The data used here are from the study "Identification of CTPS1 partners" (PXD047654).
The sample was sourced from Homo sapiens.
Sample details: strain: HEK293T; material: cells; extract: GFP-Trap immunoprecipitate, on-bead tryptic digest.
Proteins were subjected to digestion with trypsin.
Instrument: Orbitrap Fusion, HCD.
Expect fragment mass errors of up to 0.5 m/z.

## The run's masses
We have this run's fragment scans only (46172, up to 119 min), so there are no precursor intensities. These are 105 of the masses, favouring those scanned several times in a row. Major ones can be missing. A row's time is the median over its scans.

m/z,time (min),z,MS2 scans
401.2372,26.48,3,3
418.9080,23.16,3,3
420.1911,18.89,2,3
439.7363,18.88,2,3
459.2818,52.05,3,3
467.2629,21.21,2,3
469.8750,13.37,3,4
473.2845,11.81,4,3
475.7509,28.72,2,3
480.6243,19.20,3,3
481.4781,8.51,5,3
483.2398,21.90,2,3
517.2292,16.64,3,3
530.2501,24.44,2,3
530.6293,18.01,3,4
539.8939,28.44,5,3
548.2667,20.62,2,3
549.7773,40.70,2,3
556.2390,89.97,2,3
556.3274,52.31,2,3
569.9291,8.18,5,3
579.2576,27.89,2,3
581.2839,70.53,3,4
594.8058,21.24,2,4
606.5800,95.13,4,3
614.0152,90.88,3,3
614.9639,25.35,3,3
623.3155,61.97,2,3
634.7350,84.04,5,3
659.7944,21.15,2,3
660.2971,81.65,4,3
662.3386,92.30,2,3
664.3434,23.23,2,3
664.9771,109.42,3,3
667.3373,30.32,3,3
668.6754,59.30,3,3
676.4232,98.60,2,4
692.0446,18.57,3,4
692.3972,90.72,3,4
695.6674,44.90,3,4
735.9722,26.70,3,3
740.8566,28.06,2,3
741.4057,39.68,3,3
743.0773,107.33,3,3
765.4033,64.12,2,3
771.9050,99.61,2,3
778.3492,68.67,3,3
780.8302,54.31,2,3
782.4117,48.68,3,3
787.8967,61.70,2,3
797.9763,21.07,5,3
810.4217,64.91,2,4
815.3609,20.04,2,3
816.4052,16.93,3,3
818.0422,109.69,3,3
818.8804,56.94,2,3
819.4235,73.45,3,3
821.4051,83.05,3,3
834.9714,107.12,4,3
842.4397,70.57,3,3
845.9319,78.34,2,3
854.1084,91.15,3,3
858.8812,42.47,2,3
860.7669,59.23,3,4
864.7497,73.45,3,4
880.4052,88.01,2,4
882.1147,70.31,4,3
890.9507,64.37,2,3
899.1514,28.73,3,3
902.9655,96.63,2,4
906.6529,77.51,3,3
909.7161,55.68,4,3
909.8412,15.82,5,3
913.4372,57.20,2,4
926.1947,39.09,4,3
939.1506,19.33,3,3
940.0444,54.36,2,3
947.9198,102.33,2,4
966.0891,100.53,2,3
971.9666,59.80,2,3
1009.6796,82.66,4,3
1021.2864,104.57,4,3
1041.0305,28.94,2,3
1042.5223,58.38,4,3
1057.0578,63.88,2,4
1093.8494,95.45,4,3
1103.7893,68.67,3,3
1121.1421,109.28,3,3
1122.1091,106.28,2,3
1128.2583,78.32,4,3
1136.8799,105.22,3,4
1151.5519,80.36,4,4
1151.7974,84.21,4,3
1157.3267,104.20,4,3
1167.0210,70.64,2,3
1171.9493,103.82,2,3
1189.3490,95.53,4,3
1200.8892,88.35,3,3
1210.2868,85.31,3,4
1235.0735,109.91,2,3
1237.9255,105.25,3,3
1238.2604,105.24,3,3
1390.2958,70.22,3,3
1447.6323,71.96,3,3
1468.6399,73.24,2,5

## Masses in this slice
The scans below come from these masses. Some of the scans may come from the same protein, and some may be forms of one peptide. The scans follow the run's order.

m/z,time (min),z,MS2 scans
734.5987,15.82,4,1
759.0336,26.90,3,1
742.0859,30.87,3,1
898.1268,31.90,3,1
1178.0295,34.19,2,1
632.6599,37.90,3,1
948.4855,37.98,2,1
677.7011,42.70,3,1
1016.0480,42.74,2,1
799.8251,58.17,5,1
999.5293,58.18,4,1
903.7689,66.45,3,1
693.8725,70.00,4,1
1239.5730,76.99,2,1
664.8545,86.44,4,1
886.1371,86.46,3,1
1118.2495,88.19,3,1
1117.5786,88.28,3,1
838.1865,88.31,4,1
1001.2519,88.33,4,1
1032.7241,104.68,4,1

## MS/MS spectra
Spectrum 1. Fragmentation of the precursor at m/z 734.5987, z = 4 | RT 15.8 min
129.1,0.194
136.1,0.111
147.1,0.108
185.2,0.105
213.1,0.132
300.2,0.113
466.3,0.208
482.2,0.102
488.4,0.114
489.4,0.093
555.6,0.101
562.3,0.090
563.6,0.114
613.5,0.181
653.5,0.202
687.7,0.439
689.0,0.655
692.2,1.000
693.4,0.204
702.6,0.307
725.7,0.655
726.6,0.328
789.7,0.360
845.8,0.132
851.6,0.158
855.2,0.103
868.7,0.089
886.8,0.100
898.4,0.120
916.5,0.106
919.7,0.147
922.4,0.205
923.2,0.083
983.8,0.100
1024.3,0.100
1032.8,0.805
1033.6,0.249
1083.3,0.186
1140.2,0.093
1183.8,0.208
Assignments: 129.1 = y1-H2O, 147.1 = y1, 613.5 = y16 3+, 689.0 = y18 3+, 725.7 = y13 2+, 789.7 = y14 2+ or y21 3+, 851.6 = y23 3+, 886.8 = b16 2+, 919.7 = y16 2+, 922.4 = y25 3+, 983.8 = y17 2+, 1032.8 = y18 2+, 1083.3 = y19 2+, 1140.2 = y20 2+, 1183.8 = y21 2+
Candidates:
- GNPDSVSNTPEMEQRETTSSTPRISSK [99%]
Source protein: Nuclear valosin-containing protein-like (NVL, O15381)

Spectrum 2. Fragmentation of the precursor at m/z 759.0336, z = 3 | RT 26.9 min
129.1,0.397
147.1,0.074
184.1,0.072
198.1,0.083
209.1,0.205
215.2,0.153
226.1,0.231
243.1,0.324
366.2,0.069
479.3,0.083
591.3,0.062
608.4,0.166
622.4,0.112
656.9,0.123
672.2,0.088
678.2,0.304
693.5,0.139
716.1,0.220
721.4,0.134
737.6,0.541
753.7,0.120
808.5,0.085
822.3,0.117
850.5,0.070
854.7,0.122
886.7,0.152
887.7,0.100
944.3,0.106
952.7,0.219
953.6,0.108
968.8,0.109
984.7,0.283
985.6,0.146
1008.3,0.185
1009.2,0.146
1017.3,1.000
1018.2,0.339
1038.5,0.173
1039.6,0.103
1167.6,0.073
Assignments: 129.1 = y1-H2O, 147.1 = y1, 215.2 = a2, 226.1 = b2-NH3, 243.1 = b2, 591.3 = b6-NH3, 608.4 = b6, 622.4 = y5, 678.2 = y19 3+, 693.5 = y6, 721.4 = b7 or y20 3+, 808.5 = y7, 850.5 = b8, 944.3 = b18 2+, 968.8 = y18 2+, 1008.3 = y19-H2O 2+ or b19 2+, 1017.3 = y19 2+, 1038.5 = y9, 1039.6 = y9 iso1, 1167.6 = y10
Candidates:
- NKPGPNIESGNEDDDASFKIK [99%]
Source protein: Eukaryotic translation initiation factor 5B (EIF5B, O60841)

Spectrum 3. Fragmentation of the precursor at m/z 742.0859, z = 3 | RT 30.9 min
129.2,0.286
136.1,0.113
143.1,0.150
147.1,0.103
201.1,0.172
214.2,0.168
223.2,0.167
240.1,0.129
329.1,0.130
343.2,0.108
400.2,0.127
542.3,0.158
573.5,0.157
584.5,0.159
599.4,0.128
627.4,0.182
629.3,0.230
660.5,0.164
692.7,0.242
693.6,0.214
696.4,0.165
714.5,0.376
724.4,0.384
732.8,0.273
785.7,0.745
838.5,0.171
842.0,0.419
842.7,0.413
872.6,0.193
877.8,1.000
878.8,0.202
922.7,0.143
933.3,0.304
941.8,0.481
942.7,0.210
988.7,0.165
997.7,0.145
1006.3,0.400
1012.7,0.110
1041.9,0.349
Assignments: 143.1 = b2, 147.1 = y1, 214.2 = b3, 343.2 = b4, 400.2 = y4-NH3, 542.3 = b6, 627.4 = b12 2+ or a7, 660.5 = y6, 692.7 = y12 2+, 724.4 = b8-H2O, 785.7 = y14 2+, 838.5 = b16-H2O 2+, 842.0 = y15 2+, 872.6 = y8, 877.8 = y16 2+, 941.8 = y17 2+, 1006.3 = y18 2+, 1041.9 = y19 2+
Candidates:
- AAAEQAISVRQQVVLENAAKK [99%]
Source protein: Exosome complex component 10 (EXOSC10, Q01780)

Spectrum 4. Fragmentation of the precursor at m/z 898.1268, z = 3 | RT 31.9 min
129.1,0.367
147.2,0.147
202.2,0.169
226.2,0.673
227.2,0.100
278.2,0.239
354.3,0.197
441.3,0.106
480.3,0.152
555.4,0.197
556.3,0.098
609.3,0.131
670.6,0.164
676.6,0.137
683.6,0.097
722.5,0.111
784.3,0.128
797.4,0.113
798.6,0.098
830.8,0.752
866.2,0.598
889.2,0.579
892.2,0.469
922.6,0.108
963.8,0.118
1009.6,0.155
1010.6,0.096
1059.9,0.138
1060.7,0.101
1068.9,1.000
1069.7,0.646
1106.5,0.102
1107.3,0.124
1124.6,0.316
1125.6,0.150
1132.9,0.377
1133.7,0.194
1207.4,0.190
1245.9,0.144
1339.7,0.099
Assignments: 129.1 = y1-H2O, 147.2 = y1, 202.2 = b2, 278.2 = y2, 480.3 = y4, 555.4 = b5, 556.3 = b5 iso1, 609.3 = y5, 670.6 = y12 2+, 676.6 = b12 2+, 722.5 = y6, 784.3 = b14 2+, 830.8 = y22 3+, 922.6 = y8, 963.8 = y17 2+, 1009.6 = y9, 1010.6 = y9 iso1, 1068.9 = y19 2+, 1106.5 = b20 2+ or y10-H2O, 1124.6 = y10, 1125.6 = y10 iso1, 1132.9 = y20 2+, 1207.4 = b22 2+, 1339.7 = y12
Candidates:
- SNPKKPITEIQDSKDSSLLESDMK picked at isotope +2 [98%]
Source protein: Nuclear valosin-containing protein-like (NVL, O15381)

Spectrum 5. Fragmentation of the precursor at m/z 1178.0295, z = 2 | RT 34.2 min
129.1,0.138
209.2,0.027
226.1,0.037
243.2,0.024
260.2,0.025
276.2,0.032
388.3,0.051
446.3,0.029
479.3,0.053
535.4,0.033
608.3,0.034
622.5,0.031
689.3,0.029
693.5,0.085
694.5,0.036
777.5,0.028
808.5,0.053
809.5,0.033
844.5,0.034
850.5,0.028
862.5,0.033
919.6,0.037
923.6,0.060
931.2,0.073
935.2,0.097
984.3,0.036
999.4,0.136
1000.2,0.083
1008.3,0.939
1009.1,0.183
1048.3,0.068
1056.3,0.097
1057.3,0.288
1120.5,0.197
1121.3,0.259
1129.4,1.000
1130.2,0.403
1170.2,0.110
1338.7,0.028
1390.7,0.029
Compared with scan 2, this peptide measures about 79.97 Da heavier. Shared peaks include that scan's b2, b6, b8, y5, y6 and y7. Shifted by that mass, divided by the ion's charge: scan 2's y19 2+ to 1057.3.
Assignments: 129.1 = y1-H2O, 226.1 = b2-NH3, 243.2 = b2, 260.2 = y2, 388.3 = y3, 535.4 = y4, 608.3 = b6, 622.5 = y5, 693.5 = y6, 694.5 = y6 iso1, 808.5 = y7, 809.5 = y7 iso1, 850.5 = b8, 919.6 = b9-H3PO4, 923.6 = y8, 931.2 = y17-H3PO4 2+, 935.2 = b18-H3PO4 2+, 1008.3 = y18 2+ or y19-H3PO4 2+, 1057.3 = y19 2+, 1121.3 = y20 2+, 1129.4 = precursor-H3PO4 2+, 1338.7 = y12
Candidates:
- NKPGPNIES[+79.9663]GNEDDDASFKIK [95%]
Source protein: Eukaryotic translation initiation factor 5B (EIF5B, O60841)

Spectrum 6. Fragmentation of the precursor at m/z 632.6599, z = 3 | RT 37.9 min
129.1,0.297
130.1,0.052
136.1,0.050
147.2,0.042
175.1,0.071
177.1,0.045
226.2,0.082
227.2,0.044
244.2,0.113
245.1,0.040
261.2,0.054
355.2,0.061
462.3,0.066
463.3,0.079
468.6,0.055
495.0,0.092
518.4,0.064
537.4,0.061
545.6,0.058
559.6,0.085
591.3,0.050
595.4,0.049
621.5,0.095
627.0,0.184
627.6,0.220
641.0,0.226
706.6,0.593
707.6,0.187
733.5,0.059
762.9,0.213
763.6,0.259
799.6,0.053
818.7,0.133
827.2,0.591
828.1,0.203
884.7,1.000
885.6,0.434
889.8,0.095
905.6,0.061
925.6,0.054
Assignments: 136.1 = imm(Y), 175.1 = y1, 226.2 = b2-H2O, 244.2 = b2, 355.2 = b3-NH3, 462.3 = y4, 495.0 = y8 2+, 559.6 = y9 2+, 591.3 = y5, 627.0 = precursor-H2O 3+, 641.0 = y10 2+, 706.6 = y11 2+, 762.9 = y12 2+, 827.2 = y13 2+, 884.7 = y14 2+
Candidates:
- KDQIMYERLQESLSR [99%]
Source protein: Nuclear valosin-containing protein-like (NVL, O15381)

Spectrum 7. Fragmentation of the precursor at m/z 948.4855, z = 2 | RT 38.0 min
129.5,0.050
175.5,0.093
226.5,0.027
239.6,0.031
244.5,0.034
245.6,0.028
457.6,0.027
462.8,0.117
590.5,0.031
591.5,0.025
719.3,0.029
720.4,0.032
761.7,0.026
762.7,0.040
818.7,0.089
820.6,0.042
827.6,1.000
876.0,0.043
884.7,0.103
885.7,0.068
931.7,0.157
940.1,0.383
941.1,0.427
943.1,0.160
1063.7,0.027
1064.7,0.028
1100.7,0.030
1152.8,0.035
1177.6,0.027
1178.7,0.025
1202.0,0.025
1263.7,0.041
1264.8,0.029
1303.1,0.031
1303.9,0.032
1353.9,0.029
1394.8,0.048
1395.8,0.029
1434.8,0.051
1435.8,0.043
Assignments: 175.5 = y1, 226.5 = b2-H2O, 457.6 = a4, 761.7 = b6-H2O, 762.7 = b6-NH3, 884.7 = y14 2+, 1064.7 = b8
Candidates:
- KDQIMYERLQESLSR [99%]
Source protein: Nuclear valosin-containing protein-like (NVL, O15381)

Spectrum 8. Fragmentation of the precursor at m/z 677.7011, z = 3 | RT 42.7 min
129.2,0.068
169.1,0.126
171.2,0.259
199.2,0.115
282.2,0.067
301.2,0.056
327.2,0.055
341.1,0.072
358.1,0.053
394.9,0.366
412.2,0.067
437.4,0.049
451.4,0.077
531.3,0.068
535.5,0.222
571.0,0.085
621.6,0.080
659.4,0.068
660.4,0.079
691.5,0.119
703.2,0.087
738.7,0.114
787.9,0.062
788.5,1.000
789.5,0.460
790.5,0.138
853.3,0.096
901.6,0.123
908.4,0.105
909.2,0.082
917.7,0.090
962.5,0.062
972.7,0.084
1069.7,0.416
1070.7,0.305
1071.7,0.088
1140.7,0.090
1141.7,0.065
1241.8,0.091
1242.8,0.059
Assignments: 129.2 = y1-H2O, 171.2 = a2, 199.2 = b2, 327.2 = b3, 394.9 = y7 2+, 451.4 = y8 2+, 531.3 = y15 3+, 535.5 = y10 2+, 571.0 = y11 2+, 621.6 = y12 2+, 691.5 = y6, 703.2 = y13 2+, 738.7 = y14 2+, 788.5 = y7, 789.5 = y7 iso1, 853.3 = y16 2+, 901.6 = y8, 962.5 = b9, 972.7 = y9, 1069.7 = y10, 1070.7 = y10 iso1, 1140.7 = y11, 1141.7 = y11 iso1, 1241.8 = y12, 1242.8 = y12 iso1
Candidates:
- VVQNDAYTAPALPSSIRTK [99%]
Source protein: Polymerase delta-interacting protein 3 (POLDIP3, Q9BY77)

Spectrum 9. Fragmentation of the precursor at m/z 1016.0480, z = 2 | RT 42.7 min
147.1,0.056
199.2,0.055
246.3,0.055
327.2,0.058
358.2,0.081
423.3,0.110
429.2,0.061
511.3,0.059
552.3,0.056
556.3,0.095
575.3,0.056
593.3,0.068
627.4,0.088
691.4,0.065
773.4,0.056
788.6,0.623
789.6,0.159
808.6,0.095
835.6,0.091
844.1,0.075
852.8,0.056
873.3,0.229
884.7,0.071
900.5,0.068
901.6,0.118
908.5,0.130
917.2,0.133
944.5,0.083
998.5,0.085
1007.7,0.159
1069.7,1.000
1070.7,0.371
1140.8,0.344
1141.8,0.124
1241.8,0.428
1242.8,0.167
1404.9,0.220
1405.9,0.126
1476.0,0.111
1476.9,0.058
Same neutral mass as scan 8, in a different charge state and at about the same time. The peaks in common include scan 8's b2, b3, y6, y7, y8, y10, y11 and y12.
Assignments: 147.1 = y1, 199.2 = b2, 327.2 = b3, 423.3 = b4-H2O, 556.3 = b5, 627.4 = b6, 691.4 = y6, 773.4 = b7-NH3, 788.6 = y7, 789.6 = y7 iso1, 844.1 = y16-H2O 2+, 884.7 = y8-NH3, 901.6 = y8, 917.2 = y17 2+, 944.5 = b9-H2O, 1069.7 = y10, 1070.7 = y10 iso1, 1140.8 = y11, 1141.8 = y11 iso1, 1241.8 = y12, 1242.8 = y12 iso1, 1404.9 = y13, 1405.9 = y13 iso1, 1476.0 = y14, 1476.9 = y14 iso1
Candidates:
- VVQNDAYTAPALPSSIRTK [99%]
Source protein: Polymerase delta-interacting protein 3 (POLDIP3, Q9BY77)

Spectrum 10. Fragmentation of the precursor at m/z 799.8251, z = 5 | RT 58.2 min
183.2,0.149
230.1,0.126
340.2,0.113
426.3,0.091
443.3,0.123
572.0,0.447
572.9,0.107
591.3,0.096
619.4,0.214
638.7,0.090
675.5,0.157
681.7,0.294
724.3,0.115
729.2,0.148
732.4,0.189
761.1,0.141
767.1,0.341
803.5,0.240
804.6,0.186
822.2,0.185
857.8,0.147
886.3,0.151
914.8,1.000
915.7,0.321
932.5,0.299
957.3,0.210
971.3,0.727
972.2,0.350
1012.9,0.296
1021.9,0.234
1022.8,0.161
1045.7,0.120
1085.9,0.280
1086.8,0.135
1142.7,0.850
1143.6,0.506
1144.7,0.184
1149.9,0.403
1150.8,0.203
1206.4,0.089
Assignments: 230.1 = y2-H2O, 572.0 = y10 2+, 619.4 = y5, 681.7 = b19 3+, 724.3 = b20 3+, 729.2 = b12 2+ or y13 2+, 732.4 = y6, 767.1 = b21 3+, 803.5 = y7, 822.2 = b14 2+, 857.8 = b15 2+, 886.3 = b16 2+, 914.8 = b17 2+, 932.5 = y8, 971.3 = b18 2+, 1021.9 = b19 2+, 1045.7 = y9, 1085.9 = b20 2+, 1142.7 = y10, 1143.6 = y10 iso1, 1149.9 = b21 2+, 1206.4 = b22 2+
Candidates:
- ILDKLRHTHVQDGEAGGITQQIGATNVPLEAINEQTK [90%]
Source protein: Eukaryotic translation initiation factor 5B (EIF5B, O60841)

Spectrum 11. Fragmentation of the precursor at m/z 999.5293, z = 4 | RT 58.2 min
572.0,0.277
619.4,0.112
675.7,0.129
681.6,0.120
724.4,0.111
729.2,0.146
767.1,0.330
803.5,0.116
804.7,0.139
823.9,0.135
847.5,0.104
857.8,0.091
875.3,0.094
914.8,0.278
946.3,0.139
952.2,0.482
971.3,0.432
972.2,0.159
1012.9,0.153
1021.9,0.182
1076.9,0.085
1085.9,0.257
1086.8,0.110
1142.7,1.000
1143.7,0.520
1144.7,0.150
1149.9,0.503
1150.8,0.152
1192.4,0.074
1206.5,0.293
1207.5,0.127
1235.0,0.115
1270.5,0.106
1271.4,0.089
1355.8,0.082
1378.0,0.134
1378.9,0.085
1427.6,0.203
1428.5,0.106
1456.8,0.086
The same neutral mass as scan 10, at another charge and at about the same time. Shared peaks include scan 10's b20 3+, b21 2+, b21 3+, b22 2+, y5, y7, y10 and y10 2+.
Assignments: 572.0 = y10 2+, 619.4 = y5, 681.6 = b19 3+, 724.4 = b20 3+, 729.2 = b12 2+ or y13 2+, 767.1 = b21 3+, 803.5 = y7, 804.7 = b22 3+, 857.8 = b15 2+, 914.8 = b17 2+, 952.2 = b27 3+, 971.3 = b18 2+, 1021.9 = b19 2+ or b29 3+, 1085.9 = b20 2+, 1142.7 = y10, 1143.7 = y10 iso1, 1149.9 = b21 2+, 1206.5 = b22 2+, 1235.0 = b23 2+, 1270.5 = y25 2+ or b24 2+, 1355.8 = y12, 1378.0 = b26 2+, 1427.6 = b27 2+, 1456.8 = y13 or b12
Candidates:
- ILDKLRHTHVQDGEAGGITQQIGATNVPLEAINEQTK [90%]
Source protein: Eukaryotic translation initiation factor 5B (EIF5B, O60841)

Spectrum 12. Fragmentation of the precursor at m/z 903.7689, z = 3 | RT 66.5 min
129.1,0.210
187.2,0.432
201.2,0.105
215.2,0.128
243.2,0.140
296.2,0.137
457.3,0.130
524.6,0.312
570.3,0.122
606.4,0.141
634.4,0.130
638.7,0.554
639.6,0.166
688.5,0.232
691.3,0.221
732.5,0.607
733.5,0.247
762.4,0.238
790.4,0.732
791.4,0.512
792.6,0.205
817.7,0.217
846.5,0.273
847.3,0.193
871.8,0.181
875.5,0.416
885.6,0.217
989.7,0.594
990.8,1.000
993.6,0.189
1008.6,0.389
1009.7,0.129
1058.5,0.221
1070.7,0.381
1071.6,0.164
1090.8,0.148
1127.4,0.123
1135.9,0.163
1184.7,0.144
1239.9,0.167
Assignments: 129.1 = y1-H2O, 187.2 = a2, 215.2 = b2, 457.3 = b4, 570.3 = b5, 732.5 = y6, 817.7 = y15 2+, 989.7 = y9 or b18 2+, 1058.5 = b9-H2O, 1070.7 = y19 2+, 1127.4 = y20 2+
Candidates:
- TIQNLYDLDEDDDGIASVPTKQMK [90%]
Source protein: a variant or close relative of Polymerase delta-interacting protein 3 (POLDIP3, Q9BY77)

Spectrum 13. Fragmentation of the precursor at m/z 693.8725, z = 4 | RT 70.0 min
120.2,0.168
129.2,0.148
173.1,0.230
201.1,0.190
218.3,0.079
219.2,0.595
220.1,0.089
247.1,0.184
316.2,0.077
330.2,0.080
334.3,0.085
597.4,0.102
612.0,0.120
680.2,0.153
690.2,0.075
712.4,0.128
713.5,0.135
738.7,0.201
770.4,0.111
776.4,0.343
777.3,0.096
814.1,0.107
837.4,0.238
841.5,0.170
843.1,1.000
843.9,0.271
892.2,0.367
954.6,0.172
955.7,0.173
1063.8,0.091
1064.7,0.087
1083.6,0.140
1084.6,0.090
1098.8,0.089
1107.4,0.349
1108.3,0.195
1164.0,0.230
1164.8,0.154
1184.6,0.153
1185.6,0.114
Assignments: 120.2 = imm(F), 129.2 = y1-H2O, 201.1 = y2-NH3, 218.3 = y2, 219.2 = a2, 247.1 = b2, 316.2 = b3-H2O, 334.3 = b3, 597.4 = y5, 712.4 = y6, 738.7 = b13 2+ or y19 3+, 776.4 = y20 3+, 814.1 = y21 3+, 841.5 = y7, 843.1 = y22 3+, 954.6 = y8, 955.7 = y16 2+, 1063.8 = y18 2+, 1083.6 = y9, 1084.6 = y9 iso1, 1107.4 = y19 2+, 1164.0 = y20 2+, 1184.6 = y10, 1185.6 = y10 iso1
Candidates:
- VFSIISSEKELKNLTELEDEHLAK [99%]
Source protein: Nuclear valosin-containing protein-like (NVL, O15381)

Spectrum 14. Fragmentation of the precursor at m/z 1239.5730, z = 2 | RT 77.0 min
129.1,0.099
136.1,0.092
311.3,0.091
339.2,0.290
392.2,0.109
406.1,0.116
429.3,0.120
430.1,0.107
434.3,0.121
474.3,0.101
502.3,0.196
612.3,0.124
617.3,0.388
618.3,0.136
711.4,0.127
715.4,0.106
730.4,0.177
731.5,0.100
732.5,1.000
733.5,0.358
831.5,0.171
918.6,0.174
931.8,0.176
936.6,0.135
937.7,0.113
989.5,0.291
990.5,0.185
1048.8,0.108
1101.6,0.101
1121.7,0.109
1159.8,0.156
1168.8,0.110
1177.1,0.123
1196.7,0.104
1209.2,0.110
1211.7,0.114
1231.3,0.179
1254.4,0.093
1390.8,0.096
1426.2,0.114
Assignments: 129.1 = y1-H2O, 136.1 = imm(Y), 311.3 = a3, 339.2 = b3, 474.3 = a4, 502.3 = b4, 617.3 = b5, 715.4 = y6-NH3, 730.4 = b6, 731.5 = b6 iso1, 732.5 = y6, 733.5 = y6 iso1, 831.5 = y7, 918.6 = y8, 931.8 = y17 2+, 989.5 = y9, 990.5 = y9 iso1, 1159.8 = y11
Candidates:
- [-17.0265]-QNLYDLDEDDDGIASVPTKQMK [90%]
Source protein: Polymerase delta-interacting protein 3 (POLDIP3, Q9BY77)

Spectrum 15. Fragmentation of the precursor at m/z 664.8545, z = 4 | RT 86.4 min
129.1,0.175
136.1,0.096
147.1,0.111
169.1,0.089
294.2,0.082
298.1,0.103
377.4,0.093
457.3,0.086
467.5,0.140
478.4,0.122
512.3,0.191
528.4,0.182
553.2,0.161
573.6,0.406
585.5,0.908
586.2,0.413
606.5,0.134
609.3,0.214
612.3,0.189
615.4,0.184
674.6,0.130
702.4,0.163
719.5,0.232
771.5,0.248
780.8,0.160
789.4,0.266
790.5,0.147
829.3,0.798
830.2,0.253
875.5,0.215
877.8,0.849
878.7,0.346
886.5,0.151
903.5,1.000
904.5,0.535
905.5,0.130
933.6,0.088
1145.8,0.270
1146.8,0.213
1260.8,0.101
Assignments: 129.1 = a1 or y1-H2O, 147.1 = y1, 294.2 = y2, 457.3 = b4, 467.5 = y8 2+, 478.4 = y4, 528.4 = b5, 553.2 = y15 3+, 573.6 = y10 2+, 606.5 = y5, 615.4 = b6, 702.4 = b7, 719.5 = y6, 771.5 = b8-H2O or y14-H2O 2+, 780.8 = y14 2+, 789.4 = b8, 790.5 = b8 iso1, 829.3 = y15 2+, 875.5 = a9, 877.8 = y16 2+, 886.5 = b9-NH3, 903.5 = b9, 904.5 = b9 iso1, 933.6 = y8, 1145.8 = y10, 1146.8 = y10 iso1, 1260.8 = y11
Candidates:
- RVNSASSSNPPAEVDPDTILKALFK [99%]
Source protein: Polymerase delta-interacting protein 3 (POLDIP3, Q9BY77)

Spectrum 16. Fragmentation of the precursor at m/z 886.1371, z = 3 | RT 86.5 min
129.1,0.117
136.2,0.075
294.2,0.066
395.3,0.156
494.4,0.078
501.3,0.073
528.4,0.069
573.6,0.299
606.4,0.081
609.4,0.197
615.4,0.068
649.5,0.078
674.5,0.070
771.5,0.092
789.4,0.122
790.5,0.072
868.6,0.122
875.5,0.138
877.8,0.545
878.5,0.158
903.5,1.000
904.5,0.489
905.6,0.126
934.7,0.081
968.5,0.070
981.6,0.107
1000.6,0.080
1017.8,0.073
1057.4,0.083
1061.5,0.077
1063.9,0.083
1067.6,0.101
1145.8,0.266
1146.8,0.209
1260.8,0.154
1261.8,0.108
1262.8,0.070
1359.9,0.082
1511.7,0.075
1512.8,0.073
The same neutral mass as scan 15, in a different charge state and at about the same time. Recurring here: scan 15's b8, b9, y2, y5, y10, y10 2+, y11 and y16 2+.
Assignments: 129.1 = a1 or y1-H2O, 294.2 = y2, 395.3 = b8 2+, 528.4 = b5, 573.6 = y10 2+, 606.4 = y5, 615.4 = b6, 649.5 = b13 2+, 771.5 = b8-H2O or y14-H2O 2+, 789.4 = b8, 790.5 = b8 iso1, 868.6 = y16-H2O 2+, 875.5 = a9, 877.8 = y16 2+, 903.5 = b9, 904.5 = b9 iso1, 934.7 = y17 2+, 1000.6 = b10, 1145.8 = y10, 1146.8 = y10 iso1, 1260.8 = y11, 1261.8 = y11 iso1, 1359.9 = y12, 1511.7 = b15, 1512.8 = b15 iso1
Candidates:
- RVNSASSSNPPAEVDPDTILKALFK [90%]
Source protein: Polymerase delta-interacting protein 3 (POLDIP3, Q9BY77)

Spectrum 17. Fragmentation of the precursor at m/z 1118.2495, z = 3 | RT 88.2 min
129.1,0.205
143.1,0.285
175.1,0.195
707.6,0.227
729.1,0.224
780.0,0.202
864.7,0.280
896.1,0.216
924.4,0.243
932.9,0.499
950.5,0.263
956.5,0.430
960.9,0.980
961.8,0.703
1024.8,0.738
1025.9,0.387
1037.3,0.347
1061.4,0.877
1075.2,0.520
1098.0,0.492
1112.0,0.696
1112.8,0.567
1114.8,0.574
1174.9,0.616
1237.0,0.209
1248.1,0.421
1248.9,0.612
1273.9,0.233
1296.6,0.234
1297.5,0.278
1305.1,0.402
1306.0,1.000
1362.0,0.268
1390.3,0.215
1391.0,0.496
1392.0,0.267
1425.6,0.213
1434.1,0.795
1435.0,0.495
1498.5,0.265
Assignments: 143.1 = a2, 175.1 = y1, 932.9 = y16 2+, 950.5 = y26-H2O 3+ or y26-NH3 3+, 956.5 = y26 3+, 960.9 = y17 2+, 1024.8 = y18 2+, 1037.3 = y28 3+, 1112.0 = precursor-H2O 3+, 1174.9 = y21 2+, 1248.1 = y22 2+, 1296.6 = y11, 1305.1 = y23 2+, 1362.0 = y24 2+, 1390.3 = y25 2+, 1425.6 = b27 2+, 1434.1 = y26 2+, 1498.5 = y27 2+
Candidates:
- AVANESGLNFISVKGPELLN[+0.9840]MYVGESERAVR picked at isotope +2 [70%]
Source protein: Nuclear valosin-containing protein-like (NVL, O15381), if the peptide is right

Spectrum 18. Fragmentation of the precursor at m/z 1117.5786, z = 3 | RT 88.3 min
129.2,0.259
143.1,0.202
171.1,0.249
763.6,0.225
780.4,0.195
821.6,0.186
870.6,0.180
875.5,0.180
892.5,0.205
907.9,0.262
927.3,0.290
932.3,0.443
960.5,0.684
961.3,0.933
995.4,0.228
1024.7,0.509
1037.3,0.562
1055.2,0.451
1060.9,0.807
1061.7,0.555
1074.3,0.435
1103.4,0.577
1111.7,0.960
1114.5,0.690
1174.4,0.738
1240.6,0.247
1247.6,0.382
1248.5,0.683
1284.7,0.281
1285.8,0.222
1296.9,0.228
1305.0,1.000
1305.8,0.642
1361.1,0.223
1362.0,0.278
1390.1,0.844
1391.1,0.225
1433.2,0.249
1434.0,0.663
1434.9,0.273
Assignments: 143.1 = a2, 171.1 = b2, 870.6 = y23 3+, 907.9 = y24 3+, 927.3 = y25 3+, 932.3 = y16 2+, 960.5 = y17 2+, 1024.7 = y18 2+, 1037.3 = y28 3+, 1060.9 = y29 3+, 1074.3 = y19 2+, 1111.7 = precursor-H2O 3+, 1174.4 = y21 2+ or b22 2+, 1247.6 = y22 2+, 1284.7 = b13-H2O, 1285.8 = b13-H2O iso1, 1305.0 = y23 2+, 1361.1 = y24 2+ or b26 2+, 1390.1 = y25 2+, 1433.2 = y26 2+
Candidates:
- AVANESGLNFISVKGPELLNMYVGESERAVR picked at isotope +1 [85%]
Source protein: Nuclear valosin-containing protein-like (NVL, O15381)

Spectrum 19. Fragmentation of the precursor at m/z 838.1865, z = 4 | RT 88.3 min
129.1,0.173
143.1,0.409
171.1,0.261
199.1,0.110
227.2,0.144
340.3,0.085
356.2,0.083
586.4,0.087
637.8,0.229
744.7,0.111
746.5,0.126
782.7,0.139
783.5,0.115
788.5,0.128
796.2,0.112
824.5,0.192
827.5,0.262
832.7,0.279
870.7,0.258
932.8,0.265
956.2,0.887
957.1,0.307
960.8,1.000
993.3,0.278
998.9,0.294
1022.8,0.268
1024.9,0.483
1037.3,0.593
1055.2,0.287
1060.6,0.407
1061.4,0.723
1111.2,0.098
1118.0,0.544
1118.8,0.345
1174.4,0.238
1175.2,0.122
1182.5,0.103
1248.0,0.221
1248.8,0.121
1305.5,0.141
Assignments: 143.1 = a2, 171.1 = b2, 356.2 = b4, 744.7 = b15 2+, 956.2 = y26 3+, 960.8 = y17 2+, 998.9 = y27 3+, 1024.9 = y18 2+, 1037.3 = y28 3+, 1060.6 = y29 3+, 1118.0 = y20 2+, 1174.4 = y21 2+ or b22 2+, 1248.0 = y22 2+
Candidates:
- AVANESGLNFISVKGPELLNMYVGESERAVR [90%]
Source protein: Nuclear valosin-containing protein-like (NVL, O15381)

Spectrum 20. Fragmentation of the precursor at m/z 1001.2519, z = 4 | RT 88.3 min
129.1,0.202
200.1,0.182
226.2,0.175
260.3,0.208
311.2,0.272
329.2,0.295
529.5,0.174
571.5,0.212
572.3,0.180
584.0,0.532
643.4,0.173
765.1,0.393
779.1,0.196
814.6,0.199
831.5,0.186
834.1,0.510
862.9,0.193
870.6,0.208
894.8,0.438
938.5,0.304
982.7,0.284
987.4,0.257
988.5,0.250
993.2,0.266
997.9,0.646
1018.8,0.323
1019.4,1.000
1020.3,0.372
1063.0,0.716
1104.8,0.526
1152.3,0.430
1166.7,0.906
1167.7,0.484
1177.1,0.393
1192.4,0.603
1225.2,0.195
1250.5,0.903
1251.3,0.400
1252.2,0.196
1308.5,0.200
Assignments: 129.1 = y1-H2O, 260.3 = y2, 311.2 = b3-H2O, 329.2 = b3, 584.0 = y11 2+, 831.5 = y8, 834.1 = y23 3+, 862.9 = y16 2+, 938.5 = y26 3+, 1063.0 = y30 3+, 1166.7 = y11, 1167.7 = y11 iso1, 1225.2 = y35 3+, 1250.5 = y23 2+
Candidates:
- LSQVSDSVSGQTVVDPKGYLTDLNSMIPTHGGDINDIK picked at isotope +1 [90%]
Source protein: Pre-mRNA-processing factor 6 (PRPF6, O94906)

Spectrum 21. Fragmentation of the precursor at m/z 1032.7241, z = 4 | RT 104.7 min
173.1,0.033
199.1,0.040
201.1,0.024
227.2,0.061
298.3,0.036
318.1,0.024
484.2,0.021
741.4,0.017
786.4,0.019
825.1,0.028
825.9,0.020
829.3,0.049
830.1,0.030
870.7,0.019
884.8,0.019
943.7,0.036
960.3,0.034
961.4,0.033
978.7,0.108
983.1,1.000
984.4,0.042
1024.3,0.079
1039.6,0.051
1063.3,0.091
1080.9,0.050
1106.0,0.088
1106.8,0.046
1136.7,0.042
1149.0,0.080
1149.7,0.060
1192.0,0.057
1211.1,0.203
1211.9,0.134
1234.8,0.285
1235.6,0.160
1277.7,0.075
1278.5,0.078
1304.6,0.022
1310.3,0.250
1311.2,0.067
Assignments: 173.1 = a2, 201.1 = b2, 298.3 = b3, 943.7 = y25 3+, 1063.3 = y29 3+
Candidates:
- AEPEAGEEQAGDDRDSGGPVLQFDYEAVANRLFEMASR picked at isotope +1 [85%]
Source protein: Ribosomal RNA processing protein 1 homolog A (RRP1, P56182)

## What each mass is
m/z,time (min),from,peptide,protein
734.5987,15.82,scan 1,GNPDSVSNTPEMEQRETTSSTPRISSK,NVL
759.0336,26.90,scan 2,NKPGPNIESGNEDDDASFKIK,EIF5B
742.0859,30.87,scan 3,AAAEQAISVRQQVVLENAAKK,EXOSC10
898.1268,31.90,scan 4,SNPKKPITEIQDSKDSSLLESDMK picked at isotope +2,NVL
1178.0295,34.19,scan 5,NKPGPNIES[+79.9663]GNEDDDASFKIK,EIF5B
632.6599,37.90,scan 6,KDQIMYERLQESLSR,NVL
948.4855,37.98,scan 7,KDQIMYERLQESLSR,NVL
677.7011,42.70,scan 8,VVQNDAYTAPALPSSIRTK,POLDIP3
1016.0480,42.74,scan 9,VVQNDAYTAPALPSSIRTK,POLDIP3
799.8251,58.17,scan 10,ILDKLRHTHVQDGEAGGITQQIGATNVPLEAINEQTK,EIF5B
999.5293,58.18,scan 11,ILDKLRHTHVQDGEAGGITQQIGATNVPLEAINEQTK,EIF5B
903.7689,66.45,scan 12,TIQNLYDLDEDDDGIASVPTKQMK,a variant or close relative of POLDIP3
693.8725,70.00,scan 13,VFSIISSEKELKNLTELEDEHLAK,NVL
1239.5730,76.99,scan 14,[-17.0265]-QNLYDLDEDDDGIASVPTKQMK,POLDIP3
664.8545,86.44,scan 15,RVNSASSSNPPAEVDPDTILKALFK,POLDIP3
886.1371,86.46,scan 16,RVNSASSSNPPAEVDPDTILKALFK,POLDIP3
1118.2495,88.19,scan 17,AVANESGLNFISVKGPELLN[+0.9840]MYVGESERAVR picked at isotope +2 (uncertain),"NVL, if the peptide is right"
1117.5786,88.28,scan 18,AVANESGLNFISVKGPELLNMYVGESERAVR picked at isotope +1,NVL
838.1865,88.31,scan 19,AVANESGLNFISVKGPELLNMYVGESERAVR,NVL
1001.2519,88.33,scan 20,LSQVSDSVSGQTVVDPKGYLTDLNSMIPTHGGDINDIK picked at isotope +1,PRPF6
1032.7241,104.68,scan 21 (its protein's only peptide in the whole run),AEPEAGEEQAGDDRDSGGPVLQFDYEAVANRLFEMASR picked at isotope +1,RRP1 (rests on one peptide)

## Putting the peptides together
- Scans 1, 4, 6, 7, 13, 18 and 19: 5 peptides of Nuclear valosin-containing protein-like (NVL, O15381). These scans cover residues 62-85, 130-156, 195-218, 634-664 and 842-856 of its 856 residues. Scan 17 may belong here too.
- Scans 2, 5, 10 and 11: 2 peptides of Eukaryotic translation initiation factor 5B (EIF5B, O60841). These scans cover residues 206-226 and 647-683 of its 1220 residues.
- Scans 8, 9, 12, 14, 15 and 16: 4 peptides of Polymerase delta-interacting protein 3 (POLDIP3, Q9BY77) or of its close relatives.